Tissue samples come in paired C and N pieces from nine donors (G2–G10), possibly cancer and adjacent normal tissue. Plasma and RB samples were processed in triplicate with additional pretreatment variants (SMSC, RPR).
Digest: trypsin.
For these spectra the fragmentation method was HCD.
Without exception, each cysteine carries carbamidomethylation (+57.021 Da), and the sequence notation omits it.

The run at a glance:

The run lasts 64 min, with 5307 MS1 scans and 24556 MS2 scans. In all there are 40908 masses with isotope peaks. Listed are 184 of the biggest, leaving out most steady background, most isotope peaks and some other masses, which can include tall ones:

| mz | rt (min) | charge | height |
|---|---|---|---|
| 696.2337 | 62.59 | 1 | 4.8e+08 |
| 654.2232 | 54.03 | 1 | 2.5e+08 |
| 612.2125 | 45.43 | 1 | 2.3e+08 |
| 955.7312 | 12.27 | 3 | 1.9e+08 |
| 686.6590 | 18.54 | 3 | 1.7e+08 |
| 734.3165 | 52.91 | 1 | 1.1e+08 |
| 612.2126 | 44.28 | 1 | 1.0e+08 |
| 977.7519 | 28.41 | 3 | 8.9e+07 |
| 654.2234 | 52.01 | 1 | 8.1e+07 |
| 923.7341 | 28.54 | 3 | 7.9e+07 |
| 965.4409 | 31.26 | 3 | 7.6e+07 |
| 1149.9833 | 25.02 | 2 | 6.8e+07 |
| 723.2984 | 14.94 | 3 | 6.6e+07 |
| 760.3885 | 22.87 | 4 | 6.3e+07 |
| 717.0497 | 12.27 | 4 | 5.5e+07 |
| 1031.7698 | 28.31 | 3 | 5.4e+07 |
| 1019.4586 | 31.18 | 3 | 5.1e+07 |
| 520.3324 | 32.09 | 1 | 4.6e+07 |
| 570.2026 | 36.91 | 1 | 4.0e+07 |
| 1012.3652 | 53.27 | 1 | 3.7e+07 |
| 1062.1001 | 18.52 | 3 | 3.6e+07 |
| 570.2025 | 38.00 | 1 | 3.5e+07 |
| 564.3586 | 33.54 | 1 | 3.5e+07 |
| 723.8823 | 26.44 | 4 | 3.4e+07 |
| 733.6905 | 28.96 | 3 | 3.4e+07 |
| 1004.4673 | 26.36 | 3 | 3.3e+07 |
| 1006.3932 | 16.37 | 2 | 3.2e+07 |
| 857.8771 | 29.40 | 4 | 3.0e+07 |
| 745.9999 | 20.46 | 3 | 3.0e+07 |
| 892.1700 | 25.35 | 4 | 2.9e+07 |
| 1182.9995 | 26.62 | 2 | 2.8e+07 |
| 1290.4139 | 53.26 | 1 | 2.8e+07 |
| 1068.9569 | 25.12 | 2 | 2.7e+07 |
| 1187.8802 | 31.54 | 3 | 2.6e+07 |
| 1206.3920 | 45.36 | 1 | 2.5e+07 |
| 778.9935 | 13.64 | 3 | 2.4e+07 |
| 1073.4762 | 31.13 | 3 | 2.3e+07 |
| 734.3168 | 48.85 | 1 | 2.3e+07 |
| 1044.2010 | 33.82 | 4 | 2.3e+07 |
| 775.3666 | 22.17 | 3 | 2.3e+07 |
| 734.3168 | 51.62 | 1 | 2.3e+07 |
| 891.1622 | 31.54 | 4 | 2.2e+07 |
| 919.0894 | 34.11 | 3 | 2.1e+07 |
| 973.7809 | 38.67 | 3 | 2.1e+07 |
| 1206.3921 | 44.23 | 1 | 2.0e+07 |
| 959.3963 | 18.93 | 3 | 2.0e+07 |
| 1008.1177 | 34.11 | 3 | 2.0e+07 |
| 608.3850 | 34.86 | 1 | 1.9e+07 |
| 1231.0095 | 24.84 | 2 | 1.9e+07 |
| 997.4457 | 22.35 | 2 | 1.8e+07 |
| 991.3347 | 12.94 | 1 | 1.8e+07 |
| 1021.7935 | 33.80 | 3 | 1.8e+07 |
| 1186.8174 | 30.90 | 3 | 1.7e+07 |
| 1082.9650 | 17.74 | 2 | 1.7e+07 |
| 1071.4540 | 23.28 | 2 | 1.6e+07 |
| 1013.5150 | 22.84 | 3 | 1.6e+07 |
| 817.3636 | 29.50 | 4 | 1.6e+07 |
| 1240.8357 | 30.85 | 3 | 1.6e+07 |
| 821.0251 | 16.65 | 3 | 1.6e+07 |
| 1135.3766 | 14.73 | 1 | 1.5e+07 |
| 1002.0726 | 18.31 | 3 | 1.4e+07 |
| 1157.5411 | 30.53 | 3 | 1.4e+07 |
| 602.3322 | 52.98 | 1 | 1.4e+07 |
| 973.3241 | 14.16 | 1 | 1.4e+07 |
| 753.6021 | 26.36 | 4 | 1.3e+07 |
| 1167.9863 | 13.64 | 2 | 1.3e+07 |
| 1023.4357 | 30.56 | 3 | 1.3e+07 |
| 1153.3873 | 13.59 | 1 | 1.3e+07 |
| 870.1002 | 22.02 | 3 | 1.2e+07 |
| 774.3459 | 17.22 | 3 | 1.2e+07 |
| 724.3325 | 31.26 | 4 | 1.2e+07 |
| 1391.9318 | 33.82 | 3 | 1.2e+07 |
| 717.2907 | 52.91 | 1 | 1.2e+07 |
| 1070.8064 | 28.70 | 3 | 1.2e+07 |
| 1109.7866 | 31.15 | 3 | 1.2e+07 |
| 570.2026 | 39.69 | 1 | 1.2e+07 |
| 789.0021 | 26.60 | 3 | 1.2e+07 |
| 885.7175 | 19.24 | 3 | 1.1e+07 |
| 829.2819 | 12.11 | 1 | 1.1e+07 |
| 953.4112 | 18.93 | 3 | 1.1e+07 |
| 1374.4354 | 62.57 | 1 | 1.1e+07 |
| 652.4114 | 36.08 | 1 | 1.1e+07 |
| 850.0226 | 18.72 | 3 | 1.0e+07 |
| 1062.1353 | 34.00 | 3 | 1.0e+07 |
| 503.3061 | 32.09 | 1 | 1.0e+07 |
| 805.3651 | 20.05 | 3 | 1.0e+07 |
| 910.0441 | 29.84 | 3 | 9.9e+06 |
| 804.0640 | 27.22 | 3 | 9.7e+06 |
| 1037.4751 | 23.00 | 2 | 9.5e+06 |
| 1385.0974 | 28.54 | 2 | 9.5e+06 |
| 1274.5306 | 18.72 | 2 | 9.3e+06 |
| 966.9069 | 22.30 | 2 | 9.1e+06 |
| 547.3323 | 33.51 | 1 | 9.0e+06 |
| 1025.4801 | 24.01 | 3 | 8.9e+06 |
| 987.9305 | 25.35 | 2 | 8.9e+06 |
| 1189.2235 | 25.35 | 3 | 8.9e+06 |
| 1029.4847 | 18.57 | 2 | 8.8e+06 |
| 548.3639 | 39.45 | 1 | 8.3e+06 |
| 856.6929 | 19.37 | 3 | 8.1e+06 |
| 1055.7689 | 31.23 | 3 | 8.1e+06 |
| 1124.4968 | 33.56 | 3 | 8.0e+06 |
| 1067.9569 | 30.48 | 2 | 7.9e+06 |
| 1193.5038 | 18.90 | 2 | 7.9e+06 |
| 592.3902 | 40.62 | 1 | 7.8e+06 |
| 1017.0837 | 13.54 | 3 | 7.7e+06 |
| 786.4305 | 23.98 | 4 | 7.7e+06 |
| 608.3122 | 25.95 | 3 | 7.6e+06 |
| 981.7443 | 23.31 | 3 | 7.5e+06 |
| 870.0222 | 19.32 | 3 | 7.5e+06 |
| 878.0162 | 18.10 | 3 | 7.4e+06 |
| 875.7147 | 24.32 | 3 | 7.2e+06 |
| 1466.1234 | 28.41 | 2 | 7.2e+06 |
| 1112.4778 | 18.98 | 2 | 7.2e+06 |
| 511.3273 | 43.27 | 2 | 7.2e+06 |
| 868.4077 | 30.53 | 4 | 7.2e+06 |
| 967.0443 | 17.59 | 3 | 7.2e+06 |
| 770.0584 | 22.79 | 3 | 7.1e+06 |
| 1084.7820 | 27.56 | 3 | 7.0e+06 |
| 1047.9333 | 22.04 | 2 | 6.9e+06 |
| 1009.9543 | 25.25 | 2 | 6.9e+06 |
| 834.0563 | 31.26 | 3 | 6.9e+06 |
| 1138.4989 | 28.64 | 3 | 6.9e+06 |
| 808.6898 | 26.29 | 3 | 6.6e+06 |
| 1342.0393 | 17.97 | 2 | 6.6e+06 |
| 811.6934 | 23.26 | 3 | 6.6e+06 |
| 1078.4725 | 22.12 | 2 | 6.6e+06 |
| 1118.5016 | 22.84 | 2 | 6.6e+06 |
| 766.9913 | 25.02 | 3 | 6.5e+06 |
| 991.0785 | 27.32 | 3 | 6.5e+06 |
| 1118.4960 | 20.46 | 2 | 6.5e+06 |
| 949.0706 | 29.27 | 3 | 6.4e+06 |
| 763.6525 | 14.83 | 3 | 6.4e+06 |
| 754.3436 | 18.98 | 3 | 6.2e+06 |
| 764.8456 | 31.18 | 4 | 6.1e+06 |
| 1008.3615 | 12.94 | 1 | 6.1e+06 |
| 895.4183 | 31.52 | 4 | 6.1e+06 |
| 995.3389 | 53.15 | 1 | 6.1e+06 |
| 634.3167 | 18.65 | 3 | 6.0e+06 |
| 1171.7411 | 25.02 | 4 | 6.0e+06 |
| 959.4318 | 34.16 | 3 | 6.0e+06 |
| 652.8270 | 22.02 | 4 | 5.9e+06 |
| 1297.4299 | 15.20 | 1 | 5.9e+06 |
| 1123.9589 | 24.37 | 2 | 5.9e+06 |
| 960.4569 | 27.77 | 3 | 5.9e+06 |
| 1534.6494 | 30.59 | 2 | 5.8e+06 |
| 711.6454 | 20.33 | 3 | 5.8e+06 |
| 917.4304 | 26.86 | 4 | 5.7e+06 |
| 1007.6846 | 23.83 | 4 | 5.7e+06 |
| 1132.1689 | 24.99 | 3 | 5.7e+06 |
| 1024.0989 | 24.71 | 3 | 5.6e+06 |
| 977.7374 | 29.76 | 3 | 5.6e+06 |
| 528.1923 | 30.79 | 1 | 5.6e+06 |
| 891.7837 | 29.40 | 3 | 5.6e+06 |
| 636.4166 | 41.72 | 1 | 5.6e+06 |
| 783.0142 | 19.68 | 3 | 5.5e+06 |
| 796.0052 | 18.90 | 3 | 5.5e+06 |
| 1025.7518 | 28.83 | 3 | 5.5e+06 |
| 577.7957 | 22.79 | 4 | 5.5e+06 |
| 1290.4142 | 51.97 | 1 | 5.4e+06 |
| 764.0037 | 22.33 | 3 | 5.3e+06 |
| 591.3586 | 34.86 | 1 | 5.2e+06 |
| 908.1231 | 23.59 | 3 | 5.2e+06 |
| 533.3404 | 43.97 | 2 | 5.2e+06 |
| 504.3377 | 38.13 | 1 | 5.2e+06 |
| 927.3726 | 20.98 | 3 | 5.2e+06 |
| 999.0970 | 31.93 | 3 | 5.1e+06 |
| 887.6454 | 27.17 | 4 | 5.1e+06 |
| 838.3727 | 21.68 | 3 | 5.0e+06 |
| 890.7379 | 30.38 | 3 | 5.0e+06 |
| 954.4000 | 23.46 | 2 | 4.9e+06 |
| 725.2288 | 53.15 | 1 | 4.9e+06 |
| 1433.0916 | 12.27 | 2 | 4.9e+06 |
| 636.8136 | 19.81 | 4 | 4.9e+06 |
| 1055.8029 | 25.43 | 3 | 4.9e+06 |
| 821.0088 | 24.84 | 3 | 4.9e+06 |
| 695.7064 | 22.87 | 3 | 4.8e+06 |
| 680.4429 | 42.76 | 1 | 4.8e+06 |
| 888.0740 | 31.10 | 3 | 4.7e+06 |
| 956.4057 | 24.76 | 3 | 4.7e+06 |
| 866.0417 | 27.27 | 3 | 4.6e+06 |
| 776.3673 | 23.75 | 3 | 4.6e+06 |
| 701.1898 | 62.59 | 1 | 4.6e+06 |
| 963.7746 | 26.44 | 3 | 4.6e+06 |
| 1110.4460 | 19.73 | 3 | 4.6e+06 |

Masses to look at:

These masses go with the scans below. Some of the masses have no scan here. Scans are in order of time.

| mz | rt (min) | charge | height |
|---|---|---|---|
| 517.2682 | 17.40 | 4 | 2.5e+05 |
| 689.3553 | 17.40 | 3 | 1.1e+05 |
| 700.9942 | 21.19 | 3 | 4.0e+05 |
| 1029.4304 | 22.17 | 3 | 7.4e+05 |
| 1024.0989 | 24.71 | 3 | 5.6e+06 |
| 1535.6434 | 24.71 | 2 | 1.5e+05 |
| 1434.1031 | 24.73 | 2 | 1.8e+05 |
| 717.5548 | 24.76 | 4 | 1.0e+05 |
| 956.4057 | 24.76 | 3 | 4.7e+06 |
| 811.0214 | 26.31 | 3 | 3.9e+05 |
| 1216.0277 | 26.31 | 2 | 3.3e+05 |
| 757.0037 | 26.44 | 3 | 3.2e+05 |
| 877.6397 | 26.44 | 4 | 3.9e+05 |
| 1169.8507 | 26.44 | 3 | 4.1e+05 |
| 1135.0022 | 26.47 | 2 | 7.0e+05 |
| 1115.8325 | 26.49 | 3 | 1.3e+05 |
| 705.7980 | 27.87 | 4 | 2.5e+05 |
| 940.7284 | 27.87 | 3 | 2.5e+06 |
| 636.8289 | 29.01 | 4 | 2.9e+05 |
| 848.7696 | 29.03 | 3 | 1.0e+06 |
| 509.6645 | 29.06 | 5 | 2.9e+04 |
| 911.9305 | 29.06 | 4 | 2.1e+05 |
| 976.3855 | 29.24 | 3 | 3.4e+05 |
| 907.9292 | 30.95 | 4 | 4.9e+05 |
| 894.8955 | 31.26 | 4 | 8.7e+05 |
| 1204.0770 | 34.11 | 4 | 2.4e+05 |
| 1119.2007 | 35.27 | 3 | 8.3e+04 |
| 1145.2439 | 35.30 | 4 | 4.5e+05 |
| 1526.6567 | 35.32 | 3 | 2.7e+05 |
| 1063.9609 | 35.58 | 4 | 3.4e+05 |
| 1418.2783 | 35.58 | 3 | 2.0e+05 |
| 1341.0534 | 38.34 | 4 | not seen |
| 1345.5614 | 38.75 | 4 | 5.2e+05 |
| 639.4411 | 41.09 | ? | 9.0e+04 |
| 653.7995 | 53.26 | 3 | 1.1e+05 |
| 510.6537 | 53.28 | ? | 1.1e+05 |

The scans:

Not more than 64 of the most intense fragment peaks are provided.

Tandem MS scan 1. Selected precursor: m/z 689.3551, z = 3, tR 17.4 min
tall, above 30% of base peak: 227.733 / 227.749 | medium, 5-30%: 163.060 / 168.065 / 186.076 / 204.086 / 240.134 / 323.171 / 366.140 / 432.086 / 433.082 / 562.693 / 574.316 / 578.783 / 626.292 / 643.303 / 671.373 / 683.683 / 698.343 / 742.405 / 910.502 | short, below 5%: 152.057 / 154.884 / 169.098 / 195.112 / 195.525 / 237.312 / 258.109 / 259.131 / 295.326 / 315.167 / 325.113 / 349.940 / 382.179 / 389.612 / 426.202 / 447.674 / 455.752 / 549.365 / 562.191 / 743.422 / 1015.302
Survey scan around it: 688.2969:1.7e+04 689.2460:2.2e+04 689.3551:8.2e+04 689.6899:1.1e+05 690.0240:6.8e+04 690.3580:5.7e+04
Peak assignments: y6 at 574.316; y7 +P at 671.373; y8 +A at 742.405; y10 +PA at 910.502; y10^2+ at 455.752; b3 +KDA at 315.167; b6 +QAE at 643.303; b10^2+ at 578.783; b13^2+ +PAA at 698.343; b4-NH3 at 426.202; prec-NH3^3+ at 683.683; int. PAA at 240.134; int. APGP at 323.171
Call: KDAQAEKQEQPAAPGPATTK
Reliability: 90%

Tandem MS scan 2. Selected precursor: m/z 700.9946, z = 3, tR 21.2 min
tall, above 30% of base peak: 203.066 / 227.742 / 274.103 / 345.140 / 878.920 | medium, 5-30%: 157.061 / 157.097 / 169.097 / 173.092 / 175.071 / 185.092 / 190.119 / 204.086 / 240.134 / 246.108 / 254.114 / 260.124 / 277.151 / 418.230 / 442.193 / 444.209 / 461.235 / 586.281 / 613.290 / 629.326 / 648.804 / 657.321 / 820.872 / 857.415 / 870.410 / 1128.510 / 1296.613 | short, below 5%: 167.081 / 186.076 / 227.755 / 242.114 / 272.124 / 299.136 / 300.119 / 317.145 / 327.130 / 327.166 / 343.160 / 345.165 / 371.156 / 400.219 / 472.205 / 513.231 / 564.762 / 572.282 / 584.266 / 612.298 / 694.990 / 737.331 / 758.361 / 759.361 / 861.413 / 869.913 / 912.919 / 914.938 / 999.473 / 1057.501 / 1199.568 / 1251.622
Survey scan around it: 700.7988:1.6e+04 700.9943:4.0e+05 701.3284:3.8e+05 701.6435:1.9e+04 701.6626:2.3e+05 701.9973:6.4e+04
Peak assignments: y19^2+ at 878.920; b3^2+ +KSE at 173.092; b13^2+ at 613.290; y19-H2O^2+ at 869.913; b3-H2O at 327.166; b4-H2O at 442.193; prec-H2O^3+ at 694.990
Call: KSEDPSAGPDAGLPTGSQGDSK
Reliability: 45%

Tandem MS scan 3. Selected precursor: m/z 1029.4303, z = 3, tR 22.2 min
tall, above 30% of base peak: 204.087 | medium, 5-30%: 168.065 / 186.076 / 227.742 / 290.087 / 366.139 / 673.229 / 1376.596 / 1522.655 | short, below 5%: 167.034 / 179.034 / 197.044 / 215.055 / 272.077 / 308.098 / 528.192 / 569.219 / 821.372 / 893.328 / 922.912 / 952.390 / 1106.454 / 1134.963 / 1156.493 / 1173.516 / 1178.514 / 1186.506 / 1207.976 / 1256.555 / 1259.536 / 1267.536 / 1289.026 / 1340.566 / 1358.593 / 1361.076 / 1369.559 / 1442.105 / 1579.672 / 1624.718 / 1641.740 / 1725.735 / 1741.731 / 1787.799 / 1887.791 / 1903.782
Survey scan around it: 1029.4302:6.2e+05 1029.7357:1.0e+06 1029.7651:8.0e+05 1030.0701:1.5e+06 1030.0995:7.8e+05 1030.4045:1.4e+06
Peak assignments: nothing assigned
Call: no reliable match

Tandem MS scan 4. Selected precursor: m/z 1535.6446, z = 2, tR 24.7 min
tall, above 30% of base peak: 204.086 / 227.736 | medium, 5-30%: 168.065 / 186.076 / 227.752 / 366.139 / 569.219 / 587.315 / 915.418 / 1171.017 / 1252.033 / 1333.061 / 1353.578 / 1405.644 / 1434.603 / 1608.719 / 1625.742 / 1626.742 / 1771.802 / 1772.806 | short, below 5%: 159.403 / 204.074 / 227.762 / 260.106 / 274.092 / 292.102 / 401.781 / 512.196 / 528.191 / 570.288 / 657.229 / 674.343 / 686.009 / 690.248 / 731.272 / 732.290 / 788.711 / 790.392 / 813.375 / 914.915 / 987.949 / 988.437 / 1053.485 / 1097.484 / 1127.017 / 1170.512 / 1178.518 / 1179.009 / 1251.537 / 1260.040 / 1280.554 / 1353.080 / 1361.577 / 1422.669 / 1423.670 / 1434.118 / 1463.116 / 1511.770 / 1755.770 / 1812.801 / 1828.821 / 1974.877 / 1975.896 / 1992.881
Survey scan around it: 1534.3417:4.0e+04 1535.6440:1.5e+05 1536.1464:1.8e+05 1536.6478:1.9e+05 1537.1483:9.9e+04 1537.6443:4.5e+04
Peak assignments: y5 at 587.315; y6 +S at 674.343; b2 +QM at 260.106; y5-NH3 at 570.288; b6-NH3 at 732.290; b8-H2O at 915.418; HexNAc-2H2O oxonium at 168.065; HexNAc-H2O oxonium at 186.076; HexNAc oxonium at 204.086; HexHexNAc oxonium at 366.139; HexHexNAcFuc oxonium at 512.196; Hex2HexNAc oxonium at 528.191; Y1^2+ at 813.375; Y2^2+ at 914.915; Y2+Fuc^2+ at 987.949; Y0 at 1422.669; Y1 at 1625.742; Y1+Fuc at 1771.802; Y2 at 1828.821; Y2+Fuc at 1974.877; Y0 M+1 at 1423.670; Y1 M+1 at 1626.742; Y1+Fuc M+1 at 1772.806; Y2+Fuc M+1 at 1975.896
Call: QMVENFSPNQTK, glycosylated (about 1648 Da of glycan, composition uncertain)
Reliability: 90%

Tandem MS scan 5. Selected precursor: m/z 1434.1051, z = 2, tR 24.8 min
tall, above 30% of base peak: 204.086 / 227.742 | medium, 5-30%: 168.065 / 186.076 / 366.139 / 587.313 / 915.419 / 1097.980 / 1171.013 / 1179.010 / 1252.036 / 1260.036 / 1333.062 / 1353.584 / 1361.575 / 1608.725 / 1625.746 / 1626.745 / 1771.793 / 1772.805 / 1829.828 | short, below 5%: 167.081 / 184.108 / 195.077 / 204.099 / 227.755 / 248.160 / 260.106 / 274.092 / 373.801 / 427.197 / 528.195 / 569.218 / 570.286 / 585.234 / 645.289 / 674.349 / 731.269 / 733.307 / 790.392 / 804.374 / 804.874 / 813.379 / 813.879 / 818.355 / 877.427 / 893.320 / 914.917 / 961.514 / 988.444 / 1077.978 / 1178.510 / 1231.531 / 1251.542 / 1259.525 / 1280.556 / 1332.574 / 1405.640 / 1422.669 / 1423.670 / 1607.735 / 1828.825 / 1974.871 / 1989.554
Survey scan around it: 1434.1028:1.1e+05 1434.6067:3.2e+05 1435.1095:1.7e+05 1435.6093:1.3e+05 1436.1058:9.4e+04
Peak assignments: y2 +TK at 248.160; y5 +PNQ at 587.313; y6 +S at 674.349; b2 +QM at 260.106; y5-NH3 at 570.286; y7-NH3 at 804.374; b5-NH3 at 585.234; b7-H2O at 818.355; b8-H2O at 915.419; b11-NH3 at 1259.525; HexNAc-2H2O oxonium at 168.065; HexNAc-H2O oxonium at 186.076; HexNAc oxonium at 204.086; HexHexNAc oxonium at 366.139; Hex2HexNAc oxonium at 528.195; Y1^2+ at 813.379; Y2^2+ at 914.917; Y0 at 1422.669; Y1 at 1625.746; Y1+Fuc at 1771.793; Y2 at 1828.825; Y2+Fuc at 1974.871; Y0 M+1 at 1423.670; Y1 M+1 at 1626.745; Y1+Fuc M+1 at 1772.805
Call: QMVENFSPNQTK with an N-glycan of composition HexNAc4Hex3Fuc1 (+1444.534 Da); the site is not settled
Reliability: 90%

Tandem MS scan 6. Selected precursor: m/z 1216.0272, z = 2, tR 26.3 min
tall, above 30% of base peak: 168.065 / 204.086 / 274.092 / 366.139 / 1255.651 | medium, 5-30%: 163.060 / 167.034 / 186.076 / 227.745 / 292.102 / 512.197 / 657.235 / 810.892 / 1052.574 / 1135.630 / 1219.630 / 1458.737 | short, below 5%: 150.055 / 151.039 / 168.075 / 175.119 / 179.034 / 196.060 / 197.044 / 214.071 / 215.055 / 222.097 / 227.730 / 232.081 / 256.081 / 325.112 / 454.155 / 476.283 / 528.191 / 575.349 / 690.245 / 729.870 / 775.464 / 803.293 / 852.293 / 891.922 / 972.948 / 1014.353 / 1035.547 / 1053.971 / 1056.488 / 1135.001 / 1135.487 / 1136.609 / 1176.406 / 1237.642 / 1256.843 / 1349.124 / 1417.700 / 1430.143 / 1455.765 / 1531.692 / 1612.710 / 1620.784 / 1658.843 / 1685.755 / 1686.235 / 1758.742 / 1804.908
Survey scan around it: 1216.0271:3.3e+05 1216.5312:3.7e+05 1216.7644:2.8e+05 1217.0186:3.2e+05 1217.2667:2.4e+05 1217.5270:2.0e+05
Peak assignments: y1 +R at 175.119; y4 +LST at 476.283; y5 +V at 575.349; y7 +TV at 775.464; HexNAc-2H2O oxonium at 168.065; HexNAc-H2O oxonium at 186.076; HexNAc oxonium at 204.086; HexHexNAc oxonium at 366.139; Hex2HexNAc oxonium at 528.191; Y2^2+ at 729.870; Y3^2+ at 810.892; Y4^2+ at 891.922; Y5^2+ at 972.948; Y0 at 1052.574; Y1 at 1255.651; Y2 at 1458.737; Y3 at 1620.784
Call: NYTVVLSTR, glycosylated (about 1378 Da of glycan, composition uncertain)
Reliability: 90%

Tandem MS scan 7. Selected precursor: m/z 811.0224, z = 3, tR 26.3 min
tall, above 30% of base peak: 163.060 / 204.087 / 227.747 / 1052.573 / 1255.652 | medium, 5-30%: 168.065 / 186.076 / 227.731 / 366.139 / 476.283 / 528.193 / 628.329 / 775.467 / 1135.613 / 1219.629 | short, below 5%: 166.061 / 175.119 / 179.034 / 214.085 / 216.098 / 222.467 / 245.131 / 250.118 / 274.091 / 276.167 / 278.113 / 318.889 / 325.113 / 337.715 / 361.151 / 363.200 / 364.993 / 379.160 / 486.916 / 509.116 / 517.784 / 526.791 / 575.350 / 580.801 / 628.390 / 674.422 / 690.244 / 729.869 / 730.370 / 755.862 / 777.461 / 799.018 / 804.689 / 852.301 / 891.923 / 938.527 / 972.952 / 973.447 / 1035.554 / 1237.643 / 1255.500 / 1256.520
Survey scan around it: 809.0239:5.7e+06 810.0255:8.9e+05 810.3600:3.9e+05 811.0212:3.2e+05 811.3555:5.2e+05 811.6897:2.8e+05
Peak assignments: y1 +R at 175.119; y2 +T at 276.167; y3 +S at 363.200; y4 +L at 476.283; y5 +V at 575.350; y6 +V at 674.422; y6^2+ at 337.715; y7 +T at 775.467; y8 +Y at 938.527; b2 +NY at 278.113; b3 +T at 379.160; b3-H2O at 361.151; a2 at 250.118; HexNAc-2H2O oxonium at 168.065; HexNAc-H2O oxonium at 186.076; HexNAc oxonium at 204.087; HexHexNAc oxonium at 366.139; Y2^3+ at 486.916; Y0^2+ at 526.791; Hex2HexNAc oxonium at 528.193; Y1^2+ at 628.329; Y2^2+ at 729.869; Y4^2+ at 891.923; Y5^2+ at 972.952; Y0 at 1052.573; Y1 at 1255.652; Y2^2+ M+1 at 730.370; Y5^2+ M+1 at 973.447
Call: N[+1378.4757]YTVVLSTR
Reliability: 90%

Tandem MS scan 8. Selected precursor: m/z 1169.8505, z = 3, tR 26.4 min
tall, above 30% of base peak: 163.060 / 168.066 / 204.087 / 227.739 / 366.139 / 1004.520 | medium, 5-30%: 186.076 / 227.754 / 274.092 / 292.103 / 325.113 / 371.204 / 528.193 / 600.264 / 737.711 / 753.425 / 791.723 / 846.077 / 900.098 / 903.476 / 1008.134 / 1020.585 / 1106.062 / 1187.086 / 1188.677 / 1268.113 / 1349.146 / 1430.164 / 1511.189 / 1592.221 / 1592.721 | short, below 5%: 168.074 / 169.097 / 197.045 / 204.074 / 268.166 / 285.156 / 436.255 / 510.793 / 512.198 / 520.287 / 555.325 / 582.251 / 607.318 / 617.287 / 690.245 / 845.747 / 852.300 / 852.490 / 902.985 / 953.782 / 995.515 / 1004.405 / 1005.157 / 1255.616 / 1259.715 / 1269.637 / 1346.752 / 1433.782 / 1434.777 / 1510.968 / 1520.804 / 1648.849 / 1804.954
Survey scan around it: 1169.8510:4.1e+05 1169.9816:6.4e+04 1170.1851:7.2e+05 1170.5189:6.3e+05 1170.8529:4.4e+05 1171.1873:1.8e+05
Peak assignments: y3 +HSK at 371.204; y5 +AL at 555.325; y7 +PT at 753.425; y8 +V at 852.490; y10 +PA at 1020.585; y10^2+ at 510.793; y12 +PA at 1188.677; y13 +A at 1259.715; y14 +S at 1346.752; y15 +S at 1433.782; y16 +S at 1520.804; b3 +GNL at 285.156; b7 at 617.287; b16 at 1434.777; b7-NH3 at 600.264; HexNAc-2H2O oxonium at 168.066; HexNAc-H2O oxonium at 186.076; HexNAc oxonium at 204.087; HexHexNAc oxonium at 366.139; Hex2HexNAc oxonium at 528.193; Y2^3+ at 737.711; Y3^3+ at 791.723; Y4^3+ at 845.747; Y0^2+ at 902.985; Y1^2+ at 1004.520; Y2^2+ at 1106.062; Y3^2+ at 1187.086; Y4^2+ at 1268.113; Y5^2+ at 1349.146; Y0 at 1804.954; int. AP at 169.097; int. PAV at 268.166; int. PAPAV at 436.255; int. PTALH at 520.287; int. PTALHS at 607.318; Y4^3+ M+1 at 846.077
Call: GNLSSSAPAPAVPTALHSK carrying about 1703 Da of N-glycan of unsettled composition
Reliability: 90%

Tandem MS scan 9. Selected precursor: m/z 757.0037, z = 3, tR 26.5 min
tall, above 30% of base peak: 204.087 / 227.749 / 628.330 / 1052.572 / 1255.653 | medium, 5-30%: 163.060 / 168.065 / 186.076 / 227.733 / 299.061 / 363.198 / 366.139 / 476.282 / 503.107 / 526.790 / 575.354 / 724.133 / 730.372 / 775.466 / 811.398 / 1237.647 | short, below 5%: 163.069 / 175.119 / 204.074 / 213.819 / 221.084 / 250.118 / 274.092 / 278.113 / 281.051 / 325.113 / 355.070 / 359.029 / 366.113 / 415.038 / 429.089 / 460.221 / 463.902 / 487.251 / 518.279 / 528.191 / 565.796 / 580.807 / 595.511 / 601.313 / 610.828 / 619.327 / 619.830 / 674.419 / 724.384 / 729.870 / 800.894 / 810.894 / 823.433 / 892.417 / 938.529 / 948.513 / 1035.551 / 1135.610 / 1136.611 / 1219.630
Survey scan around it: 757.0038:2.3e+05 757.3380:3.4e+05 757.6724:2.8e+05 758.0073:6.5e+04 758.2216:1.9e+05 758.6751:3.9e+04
Peak assignments: y1 +R at 175.119; y3 +ST at 363.198; y4 +L at 476.282; y5 +V at 575.354; y6 +V at 674.419; y7 +T at 775.466; y8 +Y at 938.529; b2 +NY at 278.113; b4-H2O at 460.221; a2 at 250.118; HexNAc-2H2O oxonium at 168.065; HexNAc-H2O oxonium at 186.076; HexNAc oxonium at 204.087; HexHexNAc oxonium at 366.139; Y0^2+ at 526.790; Hex2HexNAc oxonium at 528.191; Y1^2+ at 628.330; Y2^2+ at 729.870; Y3^2+ at 810.894; Y0 at 1052.572; Y1 at 1255.653; Y2^2+ M+1 at 730.372
Call: N[+1216.4229]YTVVLSTR
Reliability: 90%

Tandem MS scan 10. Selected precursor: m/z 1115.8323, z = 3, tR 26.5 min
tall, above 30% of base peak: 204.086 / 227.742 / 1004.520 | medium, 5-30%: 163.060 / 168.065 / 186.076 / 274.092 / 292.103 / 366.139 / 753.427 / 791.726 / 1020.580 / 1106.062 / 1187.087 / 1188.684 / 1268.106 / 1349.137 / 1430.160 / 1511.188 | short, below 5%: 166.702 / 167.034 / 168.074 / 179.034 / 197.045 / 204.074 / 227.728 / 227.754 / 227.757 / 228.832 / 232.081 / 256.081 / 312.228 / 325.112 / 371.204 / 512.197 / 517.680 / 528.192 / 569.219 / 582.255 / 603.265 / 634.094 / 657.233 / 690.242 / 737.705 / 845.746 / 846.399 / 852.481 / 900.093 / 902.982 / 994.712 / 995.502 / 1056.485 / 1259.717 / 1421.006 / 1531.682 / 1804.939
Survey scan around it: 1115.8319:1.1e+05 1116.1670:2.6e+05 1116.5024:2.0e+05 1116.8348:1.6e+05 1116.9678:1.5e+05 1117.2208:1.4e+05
Peak assignments: y3 +HSK at 371.204; y7 at 753.427; y8 +V at 852.481; y10 +PA at 1020.580; y12 +PA at 1188.684; y13 +A at 1259.717; HexNAc-2H2O oxonium at 168.065; HexNAc-H2O oxonium at 186.076; HexNAc oxonium at 204.086; HexHexNAc oxonium at 366.139; Hex2HexNAc oxonium at 528.192; Y2^3+ at 737.705; Y3^3+ at 791.726; Y4^3+ at 845.746; Y0^2+ at 902.982; Y1^2+ at 1004.520; Y2^2+ at 1106.062; Y3^2+ at 1187.087; Y4^2+ at 1268.106; Y5^2+ at 1349.137; Y0 at 1804.939
Call: GNLSSSAPAPAVPTALHSK with an N-glycan of about 1541 Da, composition not settled
Reliability: 90%

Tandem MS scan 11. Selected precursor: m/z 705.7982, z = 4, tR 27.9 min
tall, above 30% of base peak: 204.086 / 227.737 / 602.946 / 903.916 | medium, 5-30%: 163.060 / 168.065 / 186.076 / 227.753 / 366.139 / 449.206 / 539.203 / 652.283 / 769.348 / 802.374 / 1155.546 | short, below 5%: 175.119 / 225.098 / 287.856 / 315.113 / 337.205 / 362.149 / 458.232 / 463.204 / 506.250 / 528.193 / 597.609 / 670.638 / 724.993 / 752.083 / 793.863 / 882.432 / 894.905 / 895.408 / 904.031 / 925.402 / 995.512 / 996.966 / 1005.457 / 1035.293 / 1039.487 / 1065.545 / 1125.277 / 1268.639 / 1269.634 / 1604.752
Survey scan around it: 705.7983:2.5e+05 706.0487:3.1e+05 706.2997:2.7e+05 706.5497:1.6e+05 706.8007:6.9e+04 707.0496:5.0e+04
Peak assignments: y1 +R at 175.119; y8 at 1065.545; b3 +GPC at 315.113; b5 +SH at 539.203; b6 +L at 652.283; b8 +CL at 925.402; b8^2+ at 463.204; HexNAc-2H2O oxonium at 168.065; HexNAc-H2O oxonium at 186.076; HexNAc oxonium at 204.086; HexHexNAc oxonium at 366.139; Hex2HexNAc oxonium at 528.193; Y1^3+ at 602.946; Y2^3+ at 670.638; Y0^2+ at 802.374; Y1^2+ at 903.916; Y2^2+ at 1005.457; int. SH at 225.098
Call: GPCSHLCLINYN[+1216.4229]R
Reliability: 90%

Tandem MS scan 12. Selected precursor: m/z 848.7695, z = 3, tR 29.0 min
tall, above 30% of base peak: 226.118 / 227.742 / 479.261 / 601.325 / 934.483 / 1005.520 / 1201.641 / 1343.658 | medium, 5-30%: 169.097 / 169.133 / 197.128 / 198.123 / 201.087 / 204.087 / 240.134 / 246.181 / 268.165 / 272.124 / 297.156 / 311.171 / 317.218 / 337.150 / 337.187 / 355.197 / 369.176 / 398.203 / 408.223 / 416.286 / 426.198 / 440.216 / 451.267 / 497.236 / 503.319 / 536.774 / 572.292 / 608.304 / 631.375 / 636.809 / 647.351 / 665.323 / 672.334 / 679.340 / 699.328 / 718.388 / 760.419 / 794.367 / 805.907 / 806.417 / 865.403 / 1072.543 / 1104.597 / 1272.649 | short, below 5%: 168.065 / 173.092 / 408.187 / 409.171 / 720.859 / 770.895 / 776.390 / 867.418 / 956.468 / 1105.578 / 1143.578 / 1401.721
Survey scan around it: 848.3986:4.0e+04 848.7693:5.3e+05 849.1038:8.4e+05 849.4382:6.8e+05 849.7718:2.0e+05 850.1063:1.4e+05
Peak assignments: y2 +VK at 246.181; y3 +A at 317.218; y4 +V at 416.286; y5 +S at 503.319; y6 +Q at 631.375; y7 +E at 760.419; y9 +SS at 934.483; y10 +A at 1005.520; y11 +V at 1104.597; y12 +P at 1201.641; y12^2+ at 601.325; y14 +EA at 1401.721; b2 +AP at 169.097; b3 +A at 240.134; b4 +P at 337.187; b5 +A at 408.223; b6 +A at 479.261; b8 +PA at 647.351; b9 +A at 718.388; b12 +EPQ at 1072.543; b13 +A at 1143.578; b15 +EA at 1343.658; a6 at 451.267; prec^2+ at 1272.649; int. PV-CO at 169.133; int. AE-CO at 173.092; int. PV at 197.128; int. PQ-CO at 198.123; int. AE at 201.087; int. PQ at 226.118; int. APV at 268.165; int. AAE at 272.124; int. PQA at 297.156; int. APAA at 311.171; int. PVAS at 355.197; int. PAAE at 369.176; int. AEPQ at 426.198; int. PQAEA at 497.236
Call: APAPAAPAAEPQAEAPVASSEQSVAVK
Reliability: 98%

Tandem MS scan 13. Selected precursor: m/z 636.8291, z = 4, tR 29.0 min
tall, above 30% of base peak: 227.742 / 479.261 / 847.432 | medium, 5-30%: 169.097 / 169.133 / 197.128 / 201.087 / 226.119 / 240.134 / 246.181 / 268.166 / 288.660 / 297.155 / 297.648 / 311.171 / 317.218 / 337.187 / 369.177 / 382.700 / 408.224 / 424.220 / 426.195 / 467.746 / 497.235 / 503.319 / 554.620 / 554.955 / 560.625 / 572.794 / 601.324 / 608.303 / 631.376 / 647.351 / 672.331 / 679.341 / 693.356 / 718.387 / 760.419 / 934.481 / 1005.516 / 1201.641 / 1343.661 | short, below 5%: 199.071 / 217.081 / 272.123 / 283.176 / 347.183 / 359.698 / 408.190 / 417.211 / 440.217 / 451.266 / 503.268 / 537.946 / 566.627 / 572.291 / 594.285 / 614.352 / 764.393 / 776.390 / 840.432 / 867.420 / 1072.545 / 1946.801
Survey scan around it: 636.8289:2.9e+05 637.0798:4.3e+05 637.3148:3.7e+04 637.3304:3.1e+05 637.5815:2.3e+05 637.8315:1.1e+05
The same neutral mass as scan 12, at another charge and at about the same time. The peaks in common include scan 12's y3, y5, y6, y7, y9, y10, y12 and y12^2+.
Peak assignments: y2 +VK at 246.181; y3 +A at 317.218; y5 +SV at 503.319; y6 +Q at 631.376; y7 +E at 760.419; y9 +SS at 934.481; y9^2+ at 467.746; y10 +A at 1005.516; y10^2+ at 503.268; y12 +PV at 1201.641; y12^2+ at 601.324; b2 +AP at 169.097; b3 +A at 240.134; b4 +P at 337.187; b5 +A at 408.224; b6 +A at 479.261; b8 +PA at 647.351; b9 +A at 718.387; b10 +E at 847.432; b12 +PQ at 1072.545; b15 +AEA at 1343.661; y6-NH3 at 614.352; y17-H2O^2+ at 840.432; a6 at 451.266; int. PV-CO at 169.133; int. PV at 197.128; int. SE-H2O at 199.071; int. AE at 201.087; int. SE at 217.081; int. PQ at 226.119; int. APV at 268.166; int. AAE at 272.123; int. PQA at 297.155; int. APAA at 311.171; int. PAAE at 369.177; int. AEPQ at 426.195; int. PQAEA at 497.235; int. PAAEPQ at 594.285
Call: APAPAAPAAEPQAEAPVASSEQSVAVK
Reliability: 98%

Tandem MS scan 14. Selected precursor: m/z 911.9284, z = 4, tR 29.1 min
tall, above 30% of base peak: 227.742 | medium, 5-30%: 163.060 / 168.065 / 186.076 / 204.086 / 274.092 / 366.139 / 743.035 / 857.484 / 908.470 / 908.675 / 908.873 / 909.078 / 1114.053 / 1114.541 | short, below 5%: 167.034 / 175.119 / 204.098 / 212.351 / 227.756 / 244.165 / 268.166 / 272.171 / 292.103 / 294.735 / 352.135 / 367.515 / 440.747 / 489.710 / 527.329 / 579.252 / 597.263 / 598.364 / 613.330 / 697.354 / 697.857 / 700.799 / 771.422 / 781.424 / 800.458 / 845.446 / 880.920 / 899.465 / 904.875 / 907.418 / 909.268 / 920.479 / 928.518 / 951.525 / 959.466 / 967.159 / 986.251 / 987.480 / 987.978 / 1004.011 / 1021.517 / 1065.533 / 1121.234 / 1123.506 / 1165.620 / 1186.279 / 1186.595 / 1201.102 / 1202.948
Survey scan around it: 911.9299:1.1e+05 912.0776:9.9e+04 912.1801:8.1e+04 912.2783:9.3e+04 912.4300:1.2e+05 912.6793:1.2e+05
Peak assignments: y2 +PK at 244.165; y18^2+ at 987.480; y20^2+ +GV at 1065.533; y21^2+ +P at 1114.053; y21^3+ at 743.035; b6 at 597.263; b12^2+ at 579.252; b15-H2O^2+ at 700.799; prec-H2O^4+ at 907.418; y18^2+ M+1 at 987.978
Call: SDSHGLGSSLTDSSSPGVGASCRPSSQPIM[+15.9949]SQNLPK
Reliability: 60%

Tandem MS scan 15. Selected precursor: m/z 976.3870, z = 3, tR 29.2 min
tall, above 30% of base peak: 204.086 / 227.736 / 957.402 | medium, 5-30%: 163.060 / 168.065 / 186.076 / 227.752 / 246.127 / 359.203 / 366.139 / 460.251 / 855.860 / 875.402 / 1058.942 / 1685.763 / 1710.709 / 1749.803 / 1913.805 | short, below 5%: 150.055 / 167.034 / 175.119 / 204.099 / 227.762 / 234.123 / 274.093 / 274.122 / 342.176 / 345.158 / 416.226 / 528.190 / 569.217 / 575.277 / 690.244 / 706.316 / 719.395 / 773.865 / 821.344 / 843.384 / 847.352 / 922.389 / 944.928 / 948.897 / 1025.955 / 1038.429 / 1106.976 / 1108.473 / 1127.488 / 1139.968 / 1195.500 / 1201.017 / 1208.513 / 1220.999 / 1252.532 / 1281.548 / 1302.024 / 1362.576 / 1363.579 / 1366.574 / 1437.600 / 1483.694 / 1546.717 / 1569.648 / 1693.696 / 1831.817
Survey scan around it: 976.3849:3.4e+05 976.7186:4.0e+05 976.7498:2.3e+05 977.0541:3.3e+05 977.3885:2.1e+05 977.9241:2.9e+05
Peak assignments: y1 +R at 175.119; y3 +PS at 359.203; y4 +T at 460.251; y5 +D at 575.277; y6 +M at 706.316; y7 +D at 821.344; y8 +T at 922.389; y9 +W at 1108.473; y10 +S at 1195.500; y11 +G at 1252.532; y12 +N at 1366.574; y13 +A at 1437.600; b2 +CL at 274.122; b3 +A at 345.158; y3-NH3 at 342.176; a2 at 246.127; HexNAc-2H2O oxonium at 168.065; HexNAc-H2O oxonium at 186.076; HexNAc oxonium at 204.086; HexHexNAc oxonium at 366.139; Hex2HexNAc oxonium at 528.190; Y0^2+ at 855.860; Y1^2+ at 957.402; Y2^2+ at 1058.942; Y3^2+ at 1139.968; Y4^2+ at 1220.999; Y5^2+ at 1302.024; Y0 at 1710.709; Y1 at 1913.805
Call: CLAN[+1216.4229]GSWTDMDTPSR
Reliability: 90%

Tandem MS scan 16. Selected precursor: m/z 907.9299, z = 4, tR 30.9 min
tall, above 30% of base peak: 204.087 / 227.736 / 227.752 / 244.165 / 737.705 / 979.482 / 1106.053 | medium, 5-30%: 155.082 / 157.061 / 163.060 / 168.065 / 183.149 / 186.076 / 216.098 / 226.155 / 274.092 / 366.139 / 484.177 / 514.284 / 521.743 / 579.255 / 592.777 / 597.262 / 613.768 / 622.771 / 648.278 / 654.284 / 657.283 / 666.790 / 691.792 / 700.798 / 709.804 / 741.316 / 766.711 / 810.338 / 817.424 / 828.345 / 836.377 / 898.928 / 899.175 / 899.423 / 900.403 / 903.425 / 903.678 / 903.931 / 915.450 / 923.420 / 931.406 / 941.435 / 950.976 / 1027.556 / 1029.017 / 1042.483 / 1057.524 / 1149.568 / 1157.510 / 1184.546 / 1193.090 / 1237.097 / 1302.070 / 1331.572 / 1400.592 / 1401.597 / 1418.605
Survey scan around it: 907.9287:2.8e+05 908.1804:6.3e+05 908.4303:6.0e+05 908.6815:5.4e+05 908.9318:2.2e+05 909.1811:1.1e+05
Peak assignments: y2 +PK at 244.165; y7 at 817.424; y9 +PI at 1027.556; y9^2+ at 514.284; y16^2+ at 915.450; y17^2+ +A at 950.976; y18^2+ +G at 979.482; y19^2+ +V at 1029.017; y20^2+ +G at 1057.524; y21^2+ +P at 1106.053; y21^3+ at 737.705; y22^2+ +S at 1149.568; y22^3+ at 766.711; y23^2+ +S at 1193.090; b5 at 484.177; b6 +L at 597.262; b7 +G at 654.284; b8 +S at 741.316; b9 +S at 828.345; b10 +L at 941.435; b11 +T at 1042.483; b11^2+ at 521.743; b12 +D at 1157.510; b12^2+ at 579.255; b13^2+ +S at 622.771; b14 +S at 1331.572; b15 +S at 1418.605; b15^2+ at 709.804; b18^2+ +PGV at 836.377; b20^2+ +GA at 900.403; y2-H2O at 226.155; b9-H2O at 810.338; b10-H2O at 923.420; b13-H2O^2+ at 613.768; b14-H2O^2+ at 657.283; b15-H2O at 1400.592; b15-H2O^2+ at 700.798; prec-H2O^4+ at 903.425; prec-NH3^4+ at 903.678; int. PG at 155.082; int. SQ at 216.098; prec-NH3^4+ M+1 at 903.931; b15-H2O M+1 at 1401.597
Call: SDSHGLGSSLTDSSSPGVGASCRPSSQPIMSQNLPK
Reliability: 99%

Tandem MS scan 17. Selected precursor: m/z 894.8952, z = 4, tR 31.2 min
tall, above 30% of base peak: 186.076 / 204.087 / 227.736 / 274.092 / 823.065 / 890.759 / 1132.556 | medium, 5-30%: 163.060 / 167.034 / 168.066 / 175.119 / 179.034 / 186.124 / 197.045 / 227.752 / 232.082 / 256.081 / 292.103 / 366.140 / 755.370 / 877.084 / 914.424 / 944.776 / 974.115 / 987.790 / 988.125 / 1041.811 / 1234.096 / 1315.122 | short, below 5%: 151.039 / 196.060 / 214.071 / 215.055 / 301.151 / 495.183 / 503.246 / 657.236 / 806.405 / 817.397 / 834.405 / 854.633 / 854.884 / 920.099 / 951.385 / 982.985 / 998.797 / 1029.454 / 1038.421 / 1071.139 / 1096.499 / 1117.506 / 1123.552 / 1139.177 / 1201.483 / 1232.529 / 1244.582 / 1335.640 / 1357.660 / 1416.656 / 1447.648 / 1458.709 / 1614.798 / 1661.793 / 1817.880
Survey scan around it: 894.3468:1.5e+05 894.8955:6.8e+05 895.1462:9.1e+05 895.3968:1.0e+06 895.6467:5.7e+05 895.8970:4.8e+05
Peak assignments: y1 +R at 175.119; y8 at 914.424; y9 +D at 1029.454; y11 +SK at 1244.582; y12 +L at 1357.660; y13 +T at 1458.709; y15 +GV at 1614.798; b2 +GK at 186.124; b3 +D at 301.151; b5 +TT at 503.246; b8 +FGV at 806.405; HexNAc-2H2O oxonium at 168.066; HexNAc-H2O oxonium at 186.076; HexNAc oxonium at 204.087; NeuAc-H2O oxonium at 274.092; NeuAc oxonium at 292.103; HexHexNAc oxonium at 366.140; HexHexNAcNeuAc oxonium at 657.236; Y0^3+ at 755.370; Y1^3+ at 823.065; Y0^2+ at 1132.556; Y1^2+ at 1234.096
Call: GKDTTFGVTLSKDTTFSSTDR, carrying O-linked sugar of composition HexNAc2Hex2NeuAc2 (+1312.455 Da) at an undetermined site
Reliability: 90%

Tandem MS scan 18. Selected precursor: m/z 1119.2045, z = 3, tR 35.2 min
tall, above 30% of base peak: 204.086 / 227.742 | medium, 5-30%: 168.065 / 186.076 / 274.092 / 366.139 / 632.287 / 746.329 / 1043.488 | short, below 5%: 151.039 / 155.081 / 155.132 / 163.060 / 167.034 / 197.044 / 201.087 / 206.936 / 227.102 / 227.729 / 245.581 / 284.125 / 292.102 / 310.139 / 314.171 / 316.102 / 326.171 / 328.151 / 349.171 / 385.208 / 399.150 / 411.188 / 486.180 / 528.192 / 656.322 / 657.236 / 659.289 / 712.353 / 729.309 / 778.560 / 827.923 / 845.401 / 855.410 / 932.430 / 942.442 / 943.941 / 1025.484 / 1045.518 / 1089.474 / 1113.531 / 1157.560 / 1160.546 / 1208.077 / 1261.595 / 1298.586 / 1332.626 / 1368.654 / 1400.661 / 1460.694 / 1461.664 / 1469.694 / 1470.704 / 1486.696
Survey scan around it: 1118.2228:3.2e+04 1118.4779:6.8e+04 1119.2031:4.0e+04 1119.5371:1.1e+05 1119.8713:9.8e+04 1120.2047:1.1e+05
Peak assignments: y3 +DSK at 349.171; y6 +PGE at 632.287; y7 +N at 746.329; y8 +V at 845.401; y9 +S at 932.430; y10 +L at 1045.518; y11 +D at 1160.546; y12 +T at 1261.595; y13 +A at 1332.626; y14 +Q at 1460.694; y18^2+ at 943.941; b2 +AE at 201.087; b3 +L at 314.171; b4 +A at 385.208; b7 +PET at 712.353; b9 +TE at 942.442; b10 +T at 1043.488; b13 +PVE at 1368.654; b14 +T at 1469.694; y7-NH3 at 729.309; b10-H2O at 1025.484; prec-NH3^3+ at 1113.531; int. PGE at 284.125; int. PET-H2O at 310.139; int. PVE at 326.171; int. PET at 328.151; int. PGED at 399.150; int. PGEDS at 486.180; int. PETTET at 659.289; b14 M+1 at 1470.704
Call: AELAPETTETPVETPETVQATDLSVNPGEDSK
Reliability: 99%

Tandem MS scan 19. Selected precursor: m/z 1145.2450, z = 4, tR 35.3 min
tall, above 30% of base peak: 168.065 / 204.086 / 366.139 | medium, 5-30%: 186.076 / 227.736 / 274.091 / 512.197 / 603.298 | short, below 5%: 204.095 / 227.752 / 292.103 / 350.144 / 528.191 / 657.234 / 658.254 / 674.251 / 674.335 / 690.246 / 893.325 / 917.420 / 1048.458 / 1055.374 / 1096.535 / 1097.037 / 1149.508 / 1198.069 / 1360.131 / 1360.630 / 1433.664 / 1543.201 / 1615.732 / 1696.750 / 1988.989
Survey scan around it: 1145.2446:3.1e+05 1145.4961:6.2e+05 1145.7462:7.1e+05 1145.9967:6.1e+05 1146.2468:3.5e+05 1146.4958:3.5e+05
Peak assignments: y5 at 603.298; y6 +A at 674.335; y8 +NE at 917.420; y9 +M at 1048.458; y10 +T at 1149.508; HexNAc-2H2O oxonium at 168.065; HexNAc-H2O oxonium at 186.076; HexNAc oxonium at 204.086; HexHexNAc oxonium at 366.139; HexHexNAcFuc oxonium at 512.197; Hex2HexNAc oxonium at 528.191; Y1^2+ at 1096.535; Y2^2+ at 1198.069; Y4^2+ at 1360.131; Y0 at 1988.989; Y1^2+ M+1 at 1097.037; Y4^2+ M+1 at 1360.630
Call: AVISLLNETMNEAPEETK with an N-glycan of about 2588 Da, composition not settled, taking the precursor as the M+1 isotope peak
Reliability: 90%

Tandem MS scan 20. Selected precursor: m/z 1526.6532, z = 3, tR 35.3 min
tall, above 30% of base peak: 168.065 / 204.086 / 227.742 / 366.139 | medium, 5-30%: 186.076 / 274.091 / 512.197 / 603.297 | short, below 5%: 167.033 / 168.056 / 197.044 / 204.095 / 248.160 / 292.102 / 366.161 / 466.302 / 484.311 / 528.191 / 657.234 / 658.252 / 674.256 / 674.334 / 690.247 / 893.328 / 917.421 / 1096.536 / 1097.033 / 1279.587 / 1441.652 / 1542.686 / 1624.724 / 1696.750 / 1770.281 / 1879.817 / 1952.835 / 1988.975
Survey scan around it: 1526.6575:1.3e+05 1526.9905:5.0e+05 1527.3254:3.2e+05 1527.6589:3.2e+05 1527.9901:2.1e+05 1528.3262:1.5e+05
Peak assignments: y2 +TK at 248.160; y5 +PEE at 603.297; y6 +A at 674.334; y8 +NE at 917.421; b5 at 484.311; b5-H2O at 466.302; HexNAc-2H2O oxonium at 168.065; HexNAc-H2O oxonium at 186.076; HexNAc oxonium at 204.086; HexHexNAc oxonium at 366.139; HexHexNAcFuc oxonium at 512.197; Hex2HexNAc oxonium at 528.191; Y1^2+ at 1096.536; Y0 at 1988.975; Y1^2+ M+1 at 1097.033
Call: AVISLLNETMNEAPEETK, glycosylated (about 2588 Da of glycan, composition uncertain), taking the precursor as the M+1 isotope peak
Reliability: 90%

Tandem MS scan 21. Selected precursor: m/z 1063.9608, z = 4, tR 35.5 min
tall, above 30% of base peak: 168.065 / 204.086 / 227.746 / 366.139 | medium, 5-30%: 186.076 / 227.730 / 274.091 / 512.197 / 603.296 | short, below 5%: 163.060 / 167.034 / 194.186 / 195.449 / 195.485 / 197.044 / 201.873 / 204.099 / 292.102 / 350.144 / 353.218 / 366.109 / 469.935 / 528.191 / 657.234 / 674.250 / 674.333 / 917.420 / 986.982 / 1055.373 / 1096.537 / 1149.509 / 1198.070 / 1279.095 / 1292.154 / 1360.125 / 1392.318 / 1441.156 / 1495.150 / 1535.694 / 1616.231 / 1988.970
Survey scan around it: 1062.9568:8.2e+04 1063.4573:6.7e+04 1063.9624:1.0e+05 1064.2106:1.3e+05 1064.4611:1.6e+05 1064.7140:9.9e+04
Peak assignments: y5 at 603.296; y6 +A at 674.333; y8 +NE at 917.420; y10 +TM at 1149.509; b4-H2O at 353.218; HexNAc-2H2O oxonium at 168.065; HexNAc-H2O oxonium at 186.076; HexNAc oxonium at 204.086; NeuAc-H2O oxonium at 274.091; NeuAc oxonium at 292.102; HexHexNAc oxonium at 366.139; HexHexNAcFuc oxonium at 512.197; Hex2HexNAc oxonium at 528.191; HexHexNAcNeuAc oxonium at 657.234; Y1^2+ at 1096.537; Y2^2+ at 1198.070; Y3^2+ at 1279.095; Y4^2+ at 1360.125; Y5^2+ at 1441.156; Y0 at 1988.970
Call: AVISLLN[+2262.8143]ETMNEAPEETK via the M+1 peak
Reliability: 90%

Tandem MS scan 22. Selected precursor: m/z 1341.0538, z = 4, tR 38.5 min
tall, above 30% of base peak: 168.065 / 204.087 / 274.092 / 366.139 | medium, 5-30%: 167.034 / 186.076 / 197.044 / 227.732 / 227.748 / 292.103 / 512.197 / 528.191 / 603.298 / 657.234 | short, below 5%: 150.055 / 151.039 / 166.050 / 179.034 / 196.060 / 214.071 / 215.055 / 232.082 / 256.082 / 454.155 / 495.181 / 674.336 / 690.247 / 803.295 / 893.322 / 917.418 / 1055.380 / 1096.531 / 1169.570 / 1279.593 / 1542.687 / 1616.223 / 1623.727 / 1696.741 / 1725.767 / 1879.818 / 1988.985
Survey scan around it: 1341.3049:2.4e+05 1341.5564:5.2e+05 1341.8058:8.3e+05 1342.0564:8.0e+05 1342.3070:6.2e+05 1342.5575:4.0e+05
Peak assignments: nothing assigned
Call: none found

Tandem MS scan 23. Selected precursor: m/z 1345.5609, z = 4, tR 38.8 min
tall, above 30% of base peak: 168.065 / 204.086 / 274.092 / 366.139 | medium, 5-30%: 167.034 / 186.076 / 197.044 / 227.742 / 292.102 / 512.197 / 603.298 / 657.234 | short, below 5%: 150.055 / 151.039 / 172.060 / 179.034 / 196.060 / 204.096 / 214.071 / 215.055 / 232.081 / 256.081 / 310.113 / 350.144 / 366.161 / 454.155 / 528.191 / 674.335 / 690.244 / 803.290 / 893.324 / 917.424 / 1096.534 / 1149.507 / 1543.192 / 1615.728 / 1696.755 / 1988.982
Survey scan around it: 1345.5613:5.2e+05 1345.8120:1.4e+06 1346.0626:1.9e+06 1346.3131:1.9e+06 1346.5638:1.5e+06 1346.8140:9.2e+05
Peak assignments: y5 at 603.298; y6 +A at 674.335; y8 +NE at 917.424; y10 +TM at 1149.507; HexNAc-2H2O oxonium at 168.065; HexNAc-H2O oxonium at 186.076; HexNAc oxonium at 204.086; NeuAc-H2O oxonium at 274.092; NeuAc oxonium at 292.102; HexHexNAc oxonium at 366.139; HexHexNAcFuc oxonium at 512.197; Hex2HexNAc oxonium at 528.191; HexHexNAcNeuAc oxonium at 657.234; Y1^2+ at 1096.534; Y0 at 1988.982
Call: AVISLLNETMNEAPEETK with an N-glycan of about 3389 Da, composition not settled, taking the precursor as the M+1 isotope peak
Reliability: 90%

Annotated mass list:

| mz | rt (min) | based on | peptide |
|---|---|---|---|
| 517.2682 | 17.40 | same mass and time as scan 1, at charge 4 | KDAQAEKQEQPAAPGPATTK |
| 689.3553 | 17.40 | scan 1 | KDAQAEKQEQPAAPGPATTK |
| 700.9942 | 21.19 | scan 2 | KSEDPSAGPDAGLPTGSQGDSK (only a guess) |
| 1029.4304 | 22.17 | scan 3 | not assigned |
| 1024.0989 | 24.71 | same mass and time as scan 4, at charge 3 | QMVENFSPNQTK, glycosylated (about 1648 Da of glycan, composition uncertain) |
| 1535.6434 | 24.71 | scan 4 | QMVENFSPNQTK plus an N-glycan near 1648 Da; its composition is open |
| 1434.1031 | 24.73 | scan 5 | QMVENFSPNQTK with an N-glycan of composition HexNAc4Hex3Fuc1 (+1444.534 Da) (unlocalised) |
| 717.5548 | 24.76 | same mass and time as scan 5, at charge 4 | QMVENFSPNQTK with an N-glycan of composition HexNAc4Hex3Fuc1 (+1444.534 Da) (unlocalised) |
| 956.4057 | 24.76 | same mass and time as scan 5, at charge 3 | QMVENFSPNQTK with an N-glycan of composition HexNAc4Hex3Fuc1 (+1444.534 Da); the site is not settled |
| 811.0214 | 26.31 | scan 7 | N[+1378.4757]YTVVLSTR |
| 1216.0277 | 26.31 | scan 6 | NYTVVLSTR carrying about 1378 Da of N-glycan of unsettled composition |
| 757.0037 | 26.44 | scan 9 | N[+1216.4229]YTVVLSTR |
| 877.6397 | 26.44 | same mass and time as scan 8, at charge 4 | GNLSSSAPAPAVPTALHSK with an N-glycan of about 1703 Da, composition not settled |
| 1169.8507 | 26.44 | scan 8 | GNLSSSAPAPAVPTALHSK with an N-glycan of about 1703 Da, composition not settled |
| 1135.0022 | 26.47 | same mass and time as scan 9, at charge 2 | N[+1216.4229]YTVVLSTR |
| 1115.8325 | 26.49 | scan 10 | GNLSSSAPAPAVPTALHSK plus an N-glycan near 1541 Da; its composition is open |
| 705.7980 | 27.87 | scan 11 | GPCSHLCLINYN[+1216.4229]R |
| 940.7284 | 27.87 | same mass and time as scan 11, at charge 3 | GPCSHLCLINYN[+1216.4229]R |
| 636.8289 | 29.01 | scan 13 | APAPAAPAAEPQAEAPVASSEQSVAVK |
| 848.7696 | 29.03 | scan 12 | APAPAAPAAEPQAEAPVASSEQSVAVK |
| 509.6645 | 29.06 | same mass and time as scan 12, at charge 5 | APAPAAPAAEPQAEAPVASSEQSVAVK |
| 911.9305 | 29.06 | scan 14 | SDSHGLGSSLTDSSSPGVGASCRPSSQPIM[+15.9949]SQNLPK (uncertain) |
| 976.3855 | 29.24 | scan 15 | CLAN[+1216.4229]GSWTDMDTPSR |
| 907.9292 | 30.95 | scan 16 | SDSHGLGSSLTDSSSPGVGASCRPSSQPIMSQNLPK |
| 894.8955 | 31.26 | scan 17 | GKDTTFGVTLSKDTTFSSTDR plus O-linked sugar of composition HexNAc2Hex2NeuAc2 (+1312.455 Da), site not determined |
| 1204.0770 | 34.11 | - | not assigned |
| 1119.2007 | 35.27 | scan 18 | AELAPETTETPVETPETVQATDLSVNPGEDSK |
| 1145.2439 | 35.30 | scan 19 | AVISLLNETMNEAPEETK carrying about 2588 Da of N-glycan of unsettled composition, taking the precursor as the M+1 isotope peak |
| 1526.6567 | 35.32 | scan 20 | AVISLLNETMNEAPEETK with an N-glycan of about 2588 Da, composition not settled, taking the precursor as the M+1 isotope peak |
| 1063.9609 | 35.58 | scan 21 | AVISLLN[+2262.8143]ETMNEAPEETK via the M+1 peak |
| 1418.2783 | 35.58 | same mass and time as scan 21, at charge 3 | AVISLLN[+2262.8143]ETMNEAPEETK via the M+1 peak |
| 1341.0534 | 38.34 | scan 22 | not assigned |
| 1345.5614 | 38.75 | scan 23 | AVISLLNETMNEAPEETK with an N-glycan of about 3389 Da, composition not settled, taking the precursor as the M+1 isotope peak |
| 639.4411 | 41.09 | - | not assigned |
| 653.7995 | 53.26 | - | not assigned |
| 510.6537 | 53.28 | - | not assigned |